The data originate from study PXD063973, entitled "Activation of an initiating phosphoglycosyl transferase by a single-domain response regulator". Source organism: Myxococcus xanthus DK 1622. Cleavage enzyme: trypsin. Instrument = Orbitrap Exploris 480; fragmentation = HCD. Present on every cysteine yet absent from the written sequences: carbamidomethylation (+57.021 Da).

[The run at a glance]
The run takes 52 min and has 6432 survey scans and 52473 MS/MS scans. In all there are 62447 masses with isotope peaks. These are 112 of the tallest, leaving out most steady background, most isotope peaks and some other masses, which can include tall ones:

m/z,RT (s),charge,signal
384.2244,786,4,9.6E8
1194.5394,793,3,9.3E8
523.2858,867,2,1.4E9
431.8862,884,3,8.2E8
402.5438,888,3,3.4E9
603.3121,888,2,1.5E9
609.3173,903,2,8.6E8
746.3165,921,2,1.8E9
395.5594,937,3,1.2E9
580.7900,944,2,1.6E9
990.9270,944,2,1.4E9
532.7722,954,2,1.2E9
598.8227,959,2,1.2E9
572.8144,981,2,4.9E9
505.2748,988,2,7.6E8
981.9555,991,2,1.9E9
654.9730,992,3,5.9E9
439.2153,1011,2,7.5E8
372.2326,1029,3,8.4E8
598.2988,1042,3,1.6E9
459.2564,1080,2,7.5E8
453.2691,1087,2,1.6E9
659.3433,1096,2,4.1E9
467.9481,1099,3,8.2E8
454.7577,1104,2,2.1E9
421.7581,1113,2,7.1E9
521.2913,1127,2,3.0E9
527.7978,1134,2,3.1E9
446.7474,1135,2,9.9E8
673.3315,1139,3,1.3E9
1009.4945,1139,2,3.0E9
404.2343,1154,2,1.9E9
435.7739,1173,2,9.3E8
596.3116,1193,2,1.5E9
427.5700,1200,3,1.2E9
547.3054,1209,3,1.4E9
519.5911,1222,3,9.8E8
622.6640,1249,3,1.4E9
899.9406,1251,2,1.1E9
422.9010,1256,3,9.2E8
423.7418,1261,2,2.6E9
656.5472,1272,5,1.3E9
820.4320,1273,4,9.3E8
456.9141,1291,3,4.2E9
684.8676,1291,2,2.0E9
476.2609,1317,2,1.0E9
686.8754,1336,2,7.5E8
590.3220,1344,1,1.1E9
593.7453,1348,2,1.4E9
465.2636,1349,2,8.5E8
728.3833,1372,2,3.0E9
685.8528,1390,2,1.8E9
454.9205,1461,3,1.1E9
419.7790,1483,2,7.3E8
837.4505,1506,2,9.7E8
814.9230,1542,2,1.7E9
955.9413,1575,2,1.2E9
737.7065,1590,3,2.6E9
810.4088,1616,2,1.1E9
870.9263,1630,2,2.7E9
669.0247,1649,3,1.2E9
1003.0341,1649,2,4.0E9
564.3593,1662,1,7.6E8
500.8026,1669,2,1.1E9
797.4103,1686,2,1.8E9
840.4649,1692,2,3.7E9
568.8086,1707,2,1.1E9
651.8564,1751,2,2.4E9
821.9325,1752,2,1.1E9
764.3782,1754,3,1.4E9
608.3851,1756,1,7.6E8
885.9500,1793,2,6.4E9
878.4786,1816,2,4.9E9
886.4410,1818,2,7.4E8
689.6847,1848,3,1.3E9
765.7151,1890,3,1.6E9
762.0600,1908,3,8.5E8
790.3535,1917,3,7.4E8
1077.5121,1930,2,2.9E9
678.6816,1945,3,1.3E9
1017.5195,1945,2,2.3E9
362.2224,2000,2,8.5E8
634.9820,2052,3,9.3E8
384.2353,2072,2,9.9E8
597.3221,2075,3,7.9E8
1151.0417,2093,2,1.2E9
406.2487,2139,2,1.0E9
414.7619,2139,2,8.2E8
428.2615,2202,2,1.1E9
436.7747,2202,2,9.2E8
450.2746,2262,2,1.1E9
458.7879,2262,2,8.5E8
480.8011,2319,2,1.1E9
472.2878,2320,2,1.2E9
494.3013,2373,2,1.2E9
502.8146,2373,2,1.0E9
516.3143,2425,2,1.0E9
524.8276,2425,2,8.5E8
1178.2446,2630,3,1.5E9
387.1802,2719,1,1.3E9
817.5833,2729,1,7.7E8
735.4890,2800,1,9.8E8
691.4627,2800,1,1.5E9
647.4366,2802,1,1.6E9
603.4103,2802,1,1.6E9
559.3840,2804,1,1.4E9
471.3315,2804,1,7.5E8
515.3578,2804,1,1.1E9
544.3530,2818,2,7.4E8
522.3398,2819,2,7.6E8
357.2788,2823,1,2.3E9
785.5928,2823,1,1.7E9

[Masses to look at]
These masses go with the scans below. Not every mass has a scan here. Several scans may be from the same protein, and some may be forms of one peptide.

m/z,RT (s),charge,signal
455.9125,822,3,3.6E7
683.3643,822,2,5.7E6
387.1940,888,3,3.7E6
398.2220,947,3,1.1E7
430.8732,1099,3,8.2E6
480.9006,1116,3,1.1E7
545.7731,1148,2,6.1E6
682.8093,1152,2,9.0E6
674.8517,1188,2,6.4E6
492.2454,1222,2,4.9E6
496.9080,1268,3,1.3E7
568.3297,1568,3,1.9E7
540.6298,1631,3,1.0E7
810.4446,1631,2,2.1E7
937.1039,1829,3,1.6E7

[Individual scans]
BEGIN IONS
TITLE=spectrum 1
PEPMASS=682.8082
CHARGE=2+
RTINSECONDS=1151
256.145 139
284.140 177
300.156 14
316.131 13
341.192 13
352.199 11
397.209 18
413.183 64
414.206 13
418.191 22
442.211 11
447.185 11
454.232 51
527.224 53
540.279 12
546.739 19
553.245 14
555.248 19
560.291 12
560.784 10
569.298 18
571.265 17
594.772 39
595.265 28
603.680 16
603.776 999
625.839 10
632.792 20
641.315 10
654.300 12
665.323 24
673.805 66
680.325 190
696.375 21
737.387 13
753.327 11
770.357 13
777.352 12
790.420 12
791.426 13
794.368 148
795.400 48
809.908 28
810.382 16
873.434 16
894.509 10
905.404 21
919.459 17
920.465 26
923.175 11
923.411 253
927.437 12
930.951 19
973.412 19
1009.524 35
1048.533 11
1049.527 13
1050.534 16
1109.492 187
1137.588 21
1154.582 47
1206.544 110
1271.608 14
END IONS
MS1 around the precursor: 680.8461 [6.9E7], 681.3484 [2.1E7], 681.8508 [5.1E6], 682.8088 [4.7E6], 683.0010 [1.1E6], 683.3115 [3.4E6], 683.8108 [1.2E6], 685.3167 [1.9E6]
Candidates, best first:
  GTPWENPEGYSK: very strong
Annotated peaks:
mz,ion
603.776,y10²⁺
923.411,y8
680.325,y6
1109.492,y9
284.140,int. PW
794.368,y7
256.145,int. PW-CO
1206.544,y10
673.805,precursor-H2O²⁺
413.183,int. PWE
527.224,int. PWEN
454.232,y4
594.772,y10-H2O²⁺
595.265,y10-NH3²⁺
905.404,y8-H2O
546.739,y9-NH3²⁺
555.248,y9²⁺
397.209,y3
553.245,b5-H2O
316.131,int. WE
654.300,y11²⁺
442.211,b4
447.185,int. PEGY

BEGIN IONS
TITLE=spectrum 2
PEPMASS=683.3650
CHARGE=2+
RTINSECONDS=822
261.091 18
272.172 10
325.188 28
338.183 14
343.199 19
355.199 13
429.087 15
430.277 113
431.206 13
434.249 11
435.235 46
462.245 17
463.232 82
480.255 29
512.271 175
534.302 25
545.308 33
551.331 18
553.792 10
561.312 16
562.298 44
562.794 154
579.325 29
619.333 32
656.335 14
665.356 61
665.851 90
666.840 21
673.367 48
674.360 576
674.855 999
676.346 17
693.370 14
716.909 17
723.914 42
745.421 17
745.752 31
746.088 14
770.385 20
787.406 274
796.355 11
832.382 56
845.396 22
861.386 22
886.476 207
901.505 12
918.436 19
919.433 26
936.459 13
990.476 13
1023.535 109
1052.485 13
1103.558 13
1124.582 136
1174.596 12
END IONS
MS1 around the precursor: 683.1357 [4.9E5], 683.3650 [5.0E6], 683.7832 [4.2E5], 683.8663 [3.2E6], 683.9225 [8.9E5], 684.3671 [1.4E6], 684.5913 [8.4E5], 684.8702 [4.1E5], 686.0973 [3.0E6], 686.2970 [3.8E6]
Candidates, best first:
  QLTHVNQDALAR: very strong
Annotated peaks:
mz,ion
674.855,precursor-NH3²⁺
674.360,precursor-H2O²⁺
787.406,y7
886.476,y8
512.271,y9²⁺
562.794,y10²⁺
1124.582,y10
430.277,y4
1023.535,y9
463.232,b4-NH3
673.367,y6
562.298,b5-NH3
545.308,y5
619.333,y11²⁺
480.255,b4
579.325,b5
325.188,b3-H2O
919.433,b8-NH3
770.385,y7-NH3
918.436,b8-H2O
343.199,b3
551.331,a5
462.245,b4-H2O
676.346,b6-NH3
561.312,b5-H2O
656.335,y6-NH3
693.370,b6
338.183,b6-H2O²⁺
990.476,b9-NH3
936.459,b8
1103.558,b10-NH3
1174.596,b11-NH3
553.792,y10-H2O²⁺

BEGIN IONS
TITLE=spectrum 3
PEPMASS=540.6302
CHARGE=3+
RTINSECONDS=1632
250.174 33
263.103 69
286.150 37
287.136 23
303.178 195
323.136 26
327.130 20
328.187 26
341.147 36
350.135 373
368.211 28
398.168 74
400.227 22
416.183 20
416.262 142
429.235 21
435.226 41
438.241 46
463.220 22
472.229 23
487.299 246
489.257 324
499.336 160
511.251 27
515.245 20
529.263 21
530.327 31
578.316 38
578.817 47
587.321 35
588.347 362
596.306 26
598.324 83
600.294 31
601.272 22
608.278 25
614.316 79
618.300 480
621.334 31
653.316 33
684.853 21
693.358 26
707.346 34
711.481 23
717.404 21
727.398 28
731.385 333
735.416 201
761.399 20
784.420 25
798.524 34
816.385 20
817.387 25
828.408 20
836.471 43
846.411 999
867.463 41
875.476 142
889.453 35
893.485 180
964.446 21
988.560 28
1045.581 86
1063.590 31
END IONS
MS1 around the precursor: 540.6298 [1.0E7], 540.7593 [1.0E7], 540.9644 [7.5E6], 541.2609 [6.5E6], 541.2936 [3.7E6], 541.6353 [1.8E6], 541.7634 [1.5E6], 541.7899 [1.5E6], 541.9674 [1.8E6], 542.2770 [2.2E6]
Candidates, best first:
  VVETQGLGTFTALQR: very strong
Annotated peaks:
mz,ion
588.347,y5
487.299,y4
735.416,y6
303.178,y2
893.485,y8
875.476,y8-H2O
416.262,y3
1045.581,y10-H2O
614.316,b6
438.241,y8-H2O²⁺
836.471,y7
867.463,b9-H2O
286.150,y2-NH3
587.321,y11-H2O²⁺
1063.590,y10
368.211,y6²⁺
988.560,y9-H2O
727.398,b7
596.306,b6-H2O
328.187,b3
784.420,b8
287.136,int. TQG
717.404,y6-H2O
429.235,b4
Likely co-fragmented peptide: SFDIEWGAR/2 at m/z 540.76, with b3 350.135, b4 463.220, y4 489.257, y5 618.300, y6 731.385, y7 846.411

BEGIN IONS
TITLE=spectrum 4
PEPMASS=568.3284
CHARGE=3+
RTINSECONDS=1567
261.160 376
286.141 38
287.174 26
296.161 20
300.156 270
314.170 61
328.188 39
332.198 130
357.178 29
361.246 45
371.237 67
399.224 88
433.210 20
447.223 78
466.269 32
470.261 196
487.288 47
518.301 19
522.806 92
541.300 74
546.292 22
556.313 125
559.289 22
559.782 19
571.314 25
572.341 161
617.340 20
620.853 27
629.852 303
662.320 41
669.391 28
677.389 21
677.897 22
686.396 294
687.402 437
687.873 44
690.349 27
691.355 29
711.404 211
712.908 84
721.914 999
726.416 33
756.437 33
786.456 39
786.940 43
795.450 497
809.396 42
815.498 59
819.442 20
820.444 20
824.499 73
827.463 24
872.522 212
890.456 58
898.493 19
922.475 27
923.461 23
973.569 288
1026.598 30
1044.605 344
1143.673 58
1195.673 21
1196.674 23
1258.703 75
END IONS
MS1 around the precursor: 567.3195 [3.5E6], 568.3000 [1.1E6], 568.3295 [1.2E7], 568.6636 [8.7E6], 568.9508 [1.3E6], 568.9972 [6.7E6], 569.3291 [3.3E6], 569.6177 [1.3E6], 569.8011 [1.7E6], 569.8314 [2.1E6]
Candidates, best first:
  IFALDVATGKPTQLTK: very strong
Annotated peaks:
mz,ion
721.914,y14²⁺
795.450,y15²⁺
687.402,y6
261.160,b2
1044.605,y10
629.852,y12²⁺
686.396,y13²⁺
973.569,y9
300.156,int. ALD
872.522,y8
572.341,y11²⁺
332.198,b3
522.806,y10²⁺
399.224,int. ALDV
712.908,y14-H2O²⁺
447.223,int. FALD
1258.703,y12
541.300,int. PTQLT
815.498,y7
1143.673,y11
487.288,y9²⁺
361.246,y3
786.940,y15-NH3²⁺
328.188,int. LDV
286.141,int. DVA
1026.598,y10-H2O
669.391,y6-H2O
620.853,y12-H2O²⁺
287.174,int. TGK
1196.674,b12-H2O
677.897,y13-H2O²⁺ isotope
677.389,y13-H2O²⁺

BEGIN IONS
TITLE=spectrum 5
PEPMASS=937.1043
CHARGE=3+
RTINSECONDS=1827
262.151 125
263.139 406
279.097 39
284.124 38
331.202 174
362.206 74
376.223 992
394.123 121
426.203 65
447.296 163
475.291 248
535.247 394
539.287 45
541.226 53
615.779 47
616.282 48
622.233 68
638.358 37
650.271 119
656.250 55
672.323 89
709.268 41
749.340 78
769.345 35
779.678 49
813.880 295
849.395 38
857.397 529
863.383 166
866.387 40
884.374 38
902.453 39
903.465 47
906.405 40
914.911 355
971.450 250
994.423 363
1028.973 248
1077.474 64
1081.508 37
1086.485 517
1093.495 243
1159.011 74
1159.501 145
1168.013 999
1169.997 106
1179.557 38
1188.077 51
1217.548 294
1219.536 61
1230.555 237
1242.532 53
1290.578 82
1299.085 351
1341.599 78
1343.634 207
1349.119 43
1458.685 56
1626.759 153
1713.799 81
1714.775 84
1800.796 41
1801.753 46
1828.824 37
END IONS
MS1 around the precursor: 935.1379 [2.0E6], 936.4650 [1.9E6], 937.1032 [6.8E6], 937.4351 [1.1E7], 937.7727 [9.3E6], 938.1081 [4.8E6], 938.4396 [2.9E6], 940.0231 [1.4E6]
Candidates, best first:
  IVYVYDDLDSPADLHVMNVDGSESR: weak
  LVYVYDDLDSPADLHVMNVDGSESR: weak
Annotated peaks under the best match:
mz,ion
1168.013,y21²⁺
376.223,b3
857.397,y16²⁺
1086.485,y20²⁺
263.139,int. VY
535.247,y5
994.423,y9
914.911,y17²⁺
1299.085,y23²⁺
813.880,y15²⁺
1217.548,y22²⁺
971.450,y18²⁺
475.291,b4
1028.973,y19²⁺
1093.495,y10
1230.555,y11
1343.634,y12
863.383,y8
447.296,a4
1626.759,y15
1159.501,y21-NH3²⁺
262.151,y2
394.123,int. YDD
650.271,y6
672.323,y12²⁺
1290.578,y23-NH3²⁺
1713.799,y16
749.340,y7
362.206,int. VYV
1159.011,y21-H2O²⁺
426.203,int. YVY
1077.474,y20-H2O²⁺
1458.685,y13
541.226,int. YVYD
616.282,y11²⁺ isotope
615.779,y11²⁺
906.405,y17-NH3²⁺
866.387,y23³⁺
279.097,int. YD
284.124,int. PAD
1828.824,y17
638.358,b5

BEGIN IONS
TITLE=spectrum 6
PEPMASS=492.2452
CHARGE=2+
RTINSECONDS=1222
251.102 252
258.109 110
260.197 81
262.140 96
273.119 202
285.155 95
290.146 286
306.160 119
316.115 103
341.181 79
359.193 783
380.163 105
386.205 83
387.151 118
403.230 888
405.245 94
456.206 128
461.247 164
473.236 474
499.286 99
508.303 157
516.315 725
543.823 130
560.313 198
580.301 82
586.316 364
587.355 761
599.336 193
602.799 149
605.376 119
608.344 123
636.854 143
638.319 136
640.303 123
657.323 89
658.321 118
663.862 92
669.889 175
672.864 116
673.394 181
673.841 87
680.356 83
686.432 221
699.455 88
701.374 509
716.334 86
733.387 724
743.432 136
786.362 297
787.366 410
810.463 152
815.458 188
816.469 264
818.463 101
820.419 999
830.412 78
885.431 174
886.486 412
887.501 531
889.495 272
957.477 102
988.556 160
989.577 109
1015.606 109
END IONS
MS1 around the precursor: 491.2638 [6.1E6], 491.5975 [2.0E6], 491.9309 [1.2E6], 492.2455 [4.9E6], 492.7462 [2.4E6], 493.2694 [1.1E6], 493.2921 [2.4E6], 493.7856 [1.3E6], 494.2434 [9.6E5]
Candidates, best first:
  YSFINPDK: very strong
Annotated peaks:
mz,ion
820.419,y7
359.193,y3
733.387,y6
473.236,y4
586.316,y5
251.102,b2
456.206,y4-NH3
380.163,b3-H2O
262.140,y2
341.181,y3-H2O
Likely co-fragmented peptide: AGEEAKAEVALLDR/3 at m/z 491.26, with b3 258.109, y2 290.146, b4 387.151, y3 403.230, y4 516.315, y5 587.355, b7 657.323, b8 786.362, y7 815.458, b9 885.431

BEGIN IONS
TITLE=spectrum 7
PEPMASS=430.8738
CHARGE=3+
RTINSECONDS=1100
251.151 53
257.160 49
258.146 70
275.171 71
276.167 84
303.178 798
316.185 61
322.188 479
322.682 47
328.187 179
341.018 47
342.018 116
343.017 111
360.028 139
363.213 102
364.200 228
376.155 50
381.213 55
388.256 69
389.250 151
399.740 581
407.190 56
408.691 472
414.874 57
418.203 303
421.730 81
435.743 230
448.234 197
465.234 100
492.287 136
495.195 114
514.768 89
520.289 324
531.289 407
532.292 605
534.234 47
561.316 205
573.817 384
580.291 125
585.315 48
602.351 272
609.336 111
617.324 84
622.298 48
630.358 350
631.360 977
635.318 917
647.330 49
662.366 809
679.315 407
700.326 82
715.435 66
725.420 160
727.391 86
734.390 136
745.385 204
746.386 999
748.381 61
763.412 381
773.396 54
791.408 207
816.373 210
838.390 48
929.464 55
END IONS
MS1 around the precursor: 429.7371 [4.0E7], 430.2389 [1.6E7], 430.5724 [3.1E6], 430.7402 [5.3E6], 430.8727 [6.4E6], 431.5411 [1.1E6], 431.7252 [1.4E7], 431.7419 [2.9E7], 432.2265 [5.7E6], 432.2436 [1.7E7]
Candidates, best first:
  MMVIHGGQDFR: strong
Annotated peaks:
mz,ion
322.188,y2
408.691,y7²⁺
679.315,y6
816.373,y7
580.291,y10²⁺
465.234,y8²⁺
514.768,y9²⁺
929.464,y8
622.298,y5

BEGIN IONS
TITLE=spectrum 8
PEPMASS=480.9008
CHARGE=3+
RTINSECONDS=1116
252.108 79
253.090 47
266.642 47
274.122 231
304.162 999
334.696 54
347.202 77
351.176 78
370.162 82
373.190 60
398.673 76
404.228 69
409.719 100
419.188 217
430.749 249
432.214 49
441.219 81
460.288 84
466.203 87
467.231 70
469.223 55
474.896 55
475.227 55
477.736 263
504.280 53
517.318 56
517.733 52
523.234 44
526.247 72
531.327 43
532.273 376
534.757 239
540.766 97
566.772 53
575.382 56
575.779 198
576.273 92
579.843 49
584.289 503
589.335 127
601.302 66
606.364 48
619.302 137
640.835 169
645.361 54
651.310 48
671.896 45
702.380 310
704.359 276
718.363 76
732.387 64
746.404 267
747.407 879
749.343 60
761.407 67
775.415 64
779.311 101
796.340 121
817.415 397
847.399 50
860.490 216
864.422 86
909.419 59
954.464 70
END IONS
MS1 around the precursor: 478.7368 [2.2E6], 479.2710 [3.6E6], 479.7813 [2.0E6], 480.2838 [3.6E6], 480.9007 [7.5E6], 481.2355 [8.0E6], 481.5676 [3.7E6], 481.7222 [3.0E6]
Candidates, best first:
  CLVNHDGILDER: very strong
Annotated peaks:
mz,ion
304.162,y2
584.289,y10²⁺
532.273,y4
702.380,y6
477.736,y8²⁺
534.757,y9²⁺
274.122,b2
419.188,y3
575.779,y10-NH3²⁺
640.835,y11²⁺
796.340,b7
779.311,b7-NH3
466.203,int. VNHD
370.162,b6²⁺
252.108,int. NH
351.176,int. VNH
398.673,b7²⁺
526.247,y9-NH3²⁺
954.464,y8
373.190,b3
909.419,b8
475.227,precursor-NH3³⁺
469.223,b4-H2O
474.896,precursor-H2O³⁺
645.361,y5
266.642,y4²⁺

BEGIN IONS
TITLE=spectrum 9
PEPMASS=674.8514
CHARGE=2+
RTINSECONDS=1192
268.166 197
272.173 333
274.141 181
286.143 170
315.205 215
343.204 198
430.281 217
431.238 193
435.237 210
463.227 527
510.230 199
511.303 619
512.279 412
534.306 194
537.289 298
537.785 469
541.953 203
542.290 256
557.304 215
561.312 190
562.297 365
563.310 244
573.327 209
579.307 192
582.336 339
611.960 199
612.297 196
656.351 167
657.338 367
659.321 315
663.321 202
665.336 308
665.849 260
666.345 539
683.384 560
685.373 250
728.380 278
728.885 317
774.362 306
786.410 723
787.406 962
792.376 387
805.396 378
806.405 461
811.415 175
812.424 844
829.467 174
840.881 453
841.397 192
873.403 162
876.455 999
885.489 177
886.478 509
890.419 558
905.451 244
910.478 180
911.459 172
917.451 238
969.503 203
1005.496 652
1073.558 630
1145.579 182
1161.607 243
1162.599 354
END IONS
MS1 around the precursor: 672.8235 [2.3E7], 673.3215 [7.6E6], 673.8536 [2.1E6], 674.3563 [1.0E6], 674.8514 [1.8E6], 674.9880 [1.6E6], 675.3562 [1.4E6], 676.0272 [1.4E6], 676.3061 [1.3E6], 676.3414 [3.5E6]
Compared with scan 2, this peptide measures about 17.03 Da lighter. Recurring here: that scan's y4, y7, y8 and y9²⁺. Moved by the same mass: that scan's b4 to 463.227, b5 to 562.297.
Candidates, best first:
  [Gln->pyro-Glu]-QLTHVNQDALAR: strong
Annotated peaks:
mz,ion
787.406,y7
666.345,precursor-NH3²⁺
463.227,b4
886.478,y8
512.279,y9²⁺
562.297,b5
659.321,b6-NH3
665.849,precursor-H2O²⁺
430.281,y4
435.237,a4
534.306,a5

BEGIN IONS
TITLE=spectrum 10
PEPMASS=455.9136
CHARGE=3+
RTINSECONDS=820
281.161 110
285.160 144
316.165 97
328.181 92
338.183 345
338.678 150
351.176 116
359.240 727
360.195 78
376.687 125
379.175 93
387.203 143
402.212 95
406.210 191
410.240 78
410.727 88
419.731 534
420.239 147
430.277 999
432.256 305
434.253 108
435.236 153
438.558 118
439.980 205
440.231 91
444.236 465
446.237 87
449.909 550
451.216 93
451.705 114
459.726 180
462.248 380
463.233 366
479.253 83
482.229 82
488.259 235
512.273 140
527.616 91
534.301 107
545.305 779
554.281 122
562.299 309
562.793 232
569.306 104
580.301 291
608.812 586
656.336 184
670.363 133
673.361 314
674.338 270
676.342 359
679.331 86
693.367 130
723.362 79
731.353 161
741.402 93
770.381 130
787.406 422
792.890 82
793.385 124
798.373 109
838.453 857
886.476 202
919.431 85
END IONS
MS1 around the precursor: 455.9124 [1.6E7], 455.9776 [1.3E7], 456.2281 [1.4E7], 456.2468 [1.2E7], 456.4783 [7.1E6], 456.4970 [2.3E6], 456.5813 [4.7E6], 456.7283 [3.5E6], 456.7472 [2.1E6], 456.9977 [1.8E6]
Same neutral mass as scan 2, in a different charge state and at about the same time. Shared peaks include that scan's b6, y4, y5, y6, y7, y8, y9²⁺ and y10²⁺.
Candidates, best first:
  QLTHVNQDALAR: very strong
Annotated peaks:
mz,ion
430.277,y4
545.305,y5
359.240,y3
449.909,precursor-H2O³⁺
787.406,y7
462.248,b4-H2O
463.233,b4-NH3
676.342,b6-NH3
338.183,b6-H2O²⁺
673.361,y6
562.299,b5-NH3
562.793,y10²⁺
886.476,y8
656.336,y6-NH3
459.726,b8-H2O²⁺
338.678,b6-NH3²⁺
512.273,y9²⁺
693.367,b6
770.381,y7-NH3
554.281,y10-NH3²⁺
351.176,int. HVN
281.161,b5-H2O²⁺
402.212,b7-H2O²⁺
328.181,y6-H2O²⁺
919.431,b8-NH3
Likely co-fragmented peptide: M[Oxidation]VINMGPSHPATHGTVR/4 at m/z 455.98, with b3 360.195, y4 432.256, y6 670.363, y7 741.402, y8 838.453

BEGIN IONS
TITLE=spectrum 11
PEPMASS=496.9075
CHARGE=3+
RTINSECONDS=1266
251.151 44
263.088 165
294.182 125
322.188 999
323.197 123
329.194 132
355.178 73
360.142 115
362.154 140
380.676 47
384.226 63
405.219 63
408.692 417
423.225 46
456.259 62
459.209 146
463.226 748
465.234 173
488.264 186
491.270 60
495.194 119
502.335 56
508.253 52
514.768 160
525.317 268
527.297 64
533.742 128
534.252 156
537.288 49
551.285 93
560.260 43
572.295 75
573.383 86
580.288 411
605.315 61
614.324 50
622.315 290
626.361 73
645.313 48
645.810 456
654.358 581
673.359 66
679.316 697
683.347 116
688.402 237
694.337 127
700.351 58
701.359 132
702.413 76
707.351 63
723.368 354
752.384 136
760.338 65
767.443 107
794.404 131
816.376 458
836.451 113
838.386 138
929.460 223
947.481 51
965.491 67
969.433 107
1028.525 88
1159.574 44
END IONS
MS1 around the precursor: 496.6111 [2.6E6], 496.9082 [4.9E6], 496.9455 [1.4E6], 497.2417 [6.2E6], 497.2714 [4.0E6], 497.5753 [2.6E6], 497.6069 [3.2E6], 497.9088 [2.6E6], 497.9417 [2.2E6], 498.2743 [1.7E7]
Against scan 7, this peptide measures about 198.10 Da heavier. Recurring here: that scan's y2, y6, y7, y7²⁺, y8, y8²⁺, y9²⁺ and y10²⁺.
Candidates, best first:
  TPMMVIHGGQDFR: very strong
Annotated peaks:
mz,ion
322.188,y2
463.226,y12³⁺
679.316,y6
816.376,y7
645.810,y11²⁺
408.692,y7²⁺
580.288,y10²⁺
929.460,y8
465.234,y8²⁺
514.768,y9²⁺
459.209,int. PMMV
362.154,int. MMV
694.337,y12²⁺
360.142,int. PMM
1028.525,y9
572.295,int. PMMVI
1159.574,y10
560.260,b5
Likely co-fragmented peptide: RAEVASSVDATLLR/3 at m/z 496.61, with b4 456.259, y4 502.335, b5 527.297, b6 614.324, y6 688.402, b7 701.359

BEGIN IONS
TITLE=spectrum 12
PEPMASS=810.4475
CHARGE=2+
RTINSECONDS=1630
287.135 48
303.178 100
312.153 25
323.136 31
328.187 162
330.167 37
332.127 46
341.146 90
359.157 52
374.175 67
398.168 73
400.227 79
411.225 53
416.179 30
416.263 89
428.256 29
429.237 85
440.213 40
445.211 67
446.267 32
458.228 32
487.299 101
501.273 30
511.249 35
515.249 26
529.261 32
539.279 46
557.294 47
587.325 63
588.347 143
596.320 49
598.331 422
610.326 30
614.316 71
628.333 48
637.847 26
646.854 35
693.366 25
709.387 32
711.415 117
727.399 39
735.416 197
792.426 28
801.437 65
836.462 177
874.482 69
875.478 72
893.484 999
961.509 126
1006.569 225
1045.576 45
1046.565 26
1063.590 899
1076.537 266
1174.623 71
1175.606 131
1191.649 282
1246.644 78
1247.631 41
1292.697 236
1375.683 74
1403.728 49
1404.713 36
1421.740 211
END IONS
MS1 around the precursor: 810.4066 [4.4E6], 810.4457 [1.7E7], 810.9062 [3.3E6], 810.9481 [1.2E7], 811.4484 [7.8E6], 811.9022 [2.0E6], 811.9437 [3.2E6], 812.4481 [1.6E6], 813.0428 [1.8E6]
The same neutral mass as scan 3, at another charge and at about the same time. Recurring here: scan 3's y2, y3, y4, y5, y6, y7, y8 and y10.
Candidates, best first:
  VVETQGLGTFTALQR: strong
Annotated peaks:
mz,ion
893.484,y8
1063.590,y10
1191.649,y11
1292.697,y12
1006.569,y9
1421.740,y13
735.416,y6
836.462,y7
328.187,b3
588.347,y5
487.299,y4
303.178,y2
341.146,int. ETQ-H2O
416.263,y3
429.237,b4
875.478,y8-H2O
1174.623,y11-NH3
614.316,b6
801.437,precursor-H2O²⁺
587.325,y11-H2O²⁺
411.225,b4-H2O
359.157,int. ETQ
1403.728,y13-H2O
287.135,int. TQG
557.294,b5
539.279,b5-H2O
1045.576,y10-H2O
727.399,b7
330.167,int. VET
1404.713,y13-NH3
646.854,y12²⁺
709.387,b7-H2O
458.228,int. VETQ
416.179,int. ETQG
637.847,y12-H2O²⁺
1046.565,y10-NH3
312.153,int. VET-H2O
Likely co-fragmented peptide: LMEAVDSYIPTPQR/2 at m/z 810.40, with b3 374.175, b4 445.211, y5 598.331, y6 711.415, y7 874.482, y8 961.509, y9 1076.537, y10 1175.606, y11 1246.644, y12 1375.683

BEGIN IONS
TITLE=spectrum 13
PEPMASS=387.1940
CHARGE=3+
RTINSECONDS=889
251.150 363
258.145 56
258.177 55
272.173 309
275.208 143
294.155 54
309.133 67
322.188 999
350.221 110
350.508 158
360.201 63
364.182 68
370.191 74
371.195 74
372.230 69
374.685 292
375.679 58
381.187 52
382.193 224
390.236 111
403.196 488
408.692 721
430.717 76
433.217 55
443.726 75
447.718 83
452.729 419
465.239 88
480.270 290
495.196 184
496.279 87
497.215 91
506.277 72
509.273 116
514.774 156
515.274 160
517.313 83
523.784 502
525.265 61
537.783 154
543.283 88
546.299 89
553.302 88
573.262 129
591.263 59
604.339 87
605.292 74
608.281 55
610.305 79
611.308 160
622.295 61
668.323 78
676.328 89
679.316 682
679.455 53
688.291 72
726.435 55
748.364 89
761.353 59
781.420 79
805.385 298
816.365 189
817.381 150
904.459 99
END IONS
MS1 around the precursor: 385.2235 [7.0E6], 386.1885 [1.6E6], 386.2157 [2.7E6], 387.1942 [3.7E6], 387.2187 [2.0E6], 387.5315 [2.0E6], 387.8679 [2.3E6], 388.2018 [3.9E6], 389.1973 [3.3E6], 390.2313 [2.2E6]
Relative to scan 7, this peptide measures about 131.04 Da lighter. The peaks in common include that scan's y2, y5, y6, y7²⁺, y8²⁺ and y9²⁺.
Candidates, best first:
  MVIHGGQDFR: very strong
Annotated peaks:
mz,ion
322.188,y2
408.692,y7²⁺
679.316,y6
515.274,y9²⁺ isotope
514.774,y9²⁺
350.221,int. VIH
465.239,y8²⁺
622.295,y5
381.187,precursor-H2O³⁺

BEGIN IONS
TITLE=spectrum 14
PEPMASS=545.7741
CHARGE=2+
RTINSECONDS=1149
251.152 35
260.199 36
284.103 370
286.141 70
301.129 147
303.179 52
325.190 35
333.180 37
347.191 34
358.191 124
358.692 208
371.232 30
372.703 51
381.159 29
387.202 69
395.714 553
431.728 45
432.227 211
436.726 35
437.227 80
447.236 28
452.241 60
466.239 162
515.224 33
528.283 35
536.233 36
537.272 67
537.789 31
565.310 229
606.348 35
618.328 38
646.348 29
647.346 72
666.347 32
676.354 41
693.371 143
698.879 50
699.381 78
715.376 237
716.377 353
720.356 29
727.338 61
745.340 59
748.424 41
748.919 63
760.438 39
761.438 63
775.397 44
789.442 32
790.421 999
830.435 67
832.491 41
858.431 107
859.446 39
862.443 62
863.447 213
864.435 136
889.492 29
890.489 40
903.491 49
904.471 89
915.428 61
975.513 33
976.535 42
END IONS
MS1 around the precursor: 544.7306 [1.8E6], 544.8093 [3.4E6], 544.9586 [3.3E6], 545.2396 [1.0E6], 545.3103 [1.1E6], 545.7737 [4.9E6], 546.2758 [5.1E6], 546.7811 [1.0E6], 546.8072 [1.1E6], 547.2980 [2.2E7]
Candidates, best first:
  WNPQVYAGR: very strong
Annotated peaks:
mz,ion
790.421,y7
395.714,y7²⁺
284.103,b2-NH3
565.310,y5
466.239,y4
301.129,b2
693.371,y6
904.471,y8
387.202,y7-NH3²⁺
537.272,precursor-NH3²⁺
303.179,y3
676.354,y6-NH3
325.190,int. PQV
347.191,y6²⁺
381.159,b3-NH3

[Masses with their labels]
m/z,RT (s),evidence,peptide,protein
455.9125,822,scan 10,QLTHVNQDALAR,"Peptidase, S9C (Acylaminoacyl-peptidase) subfamily (Q1CY03)"
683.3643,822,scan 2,QLTHVNQDALAR,"Peptidase, S9C (Acylaminoacyl-peptidase) subfamily (Q1CY03)"
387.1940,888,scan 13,MVIHGGQDFR,"Peptidase, S9C (Acylaminoacyl-peptidase) subfamily (Q1CY03)"
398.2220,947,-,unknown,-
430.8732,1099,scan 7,MMVIHGGQDFR,"Peptidase, S9C (Acylaminoacyl-peptidase) subfamily (Q1CY03)"
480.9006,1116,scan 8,CLVNHDGILDER,"Peptidase, S9C (Acylaminoacyl-peptidase) subfamily (Q1CY03)"
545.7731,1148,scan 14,WNPQVYAGR,"Peptidase, S9C (Acylaminoacyl-peptidase) subfamily (Q1CY03)"
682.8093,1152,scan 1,GTPWENPEGYSK,"Peptidase, S9C (Acylaminoacyl-peptidase) subfamily (Q1CY03)"
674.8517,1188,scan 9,[Gln->pyro-Glu]-QLTHVNQDALAR,"Peptidase, S9C (Acylaminoacyl-peptidase) subfamily (Q1CY03)"
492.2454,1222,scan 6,YSFINPDK,"Peptidase, S9C (Acylaminoacyl-peptidase) subfamily (Q1CY03)"
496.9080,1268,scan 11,TPMMVIHGGQDFR,"Peptidase, S9C (Acylaminoacyl-peptidase) subfamily (Q1CY03)"
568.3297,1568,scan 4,IFALDVATGKPTQLTK,"Peptidase, S9C (Acylaminoacyl-peptidase) subfamily (Q1CY03)"
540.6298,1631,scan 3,VVETQGLGTFTALQR,"Peptidase, S9C (Acylaminoacyl-peptidase) subfamily (Q1CY03)"
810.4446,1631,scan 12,VVETQGLGTFTALQR,"Peptidase, S9C (Acylaminoacyl-peptidase) subfamily (Q1CY03)"
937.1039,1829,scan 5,IVYVYDDLDSPADLHVMNVDGSESR (I or L uncertain),"Peptidase, S9C (Acylaminoacyl-peptidase) subfamily (Q1CY03)"

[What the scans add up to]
- Scans 1, 2, 3, 4, 5, 6, 7, 8, 9, 10, 11, 12, 13 and 14: 11 peptides of Peptidase, S9C (Acylaminoacyl-peptidase) subfamily (MXAN_6601, Q1CY03). These scans cover residues 401-416, 431-467, 524-532, 578-585, 611-622, 640-651 and 663-690 of its 730 residues.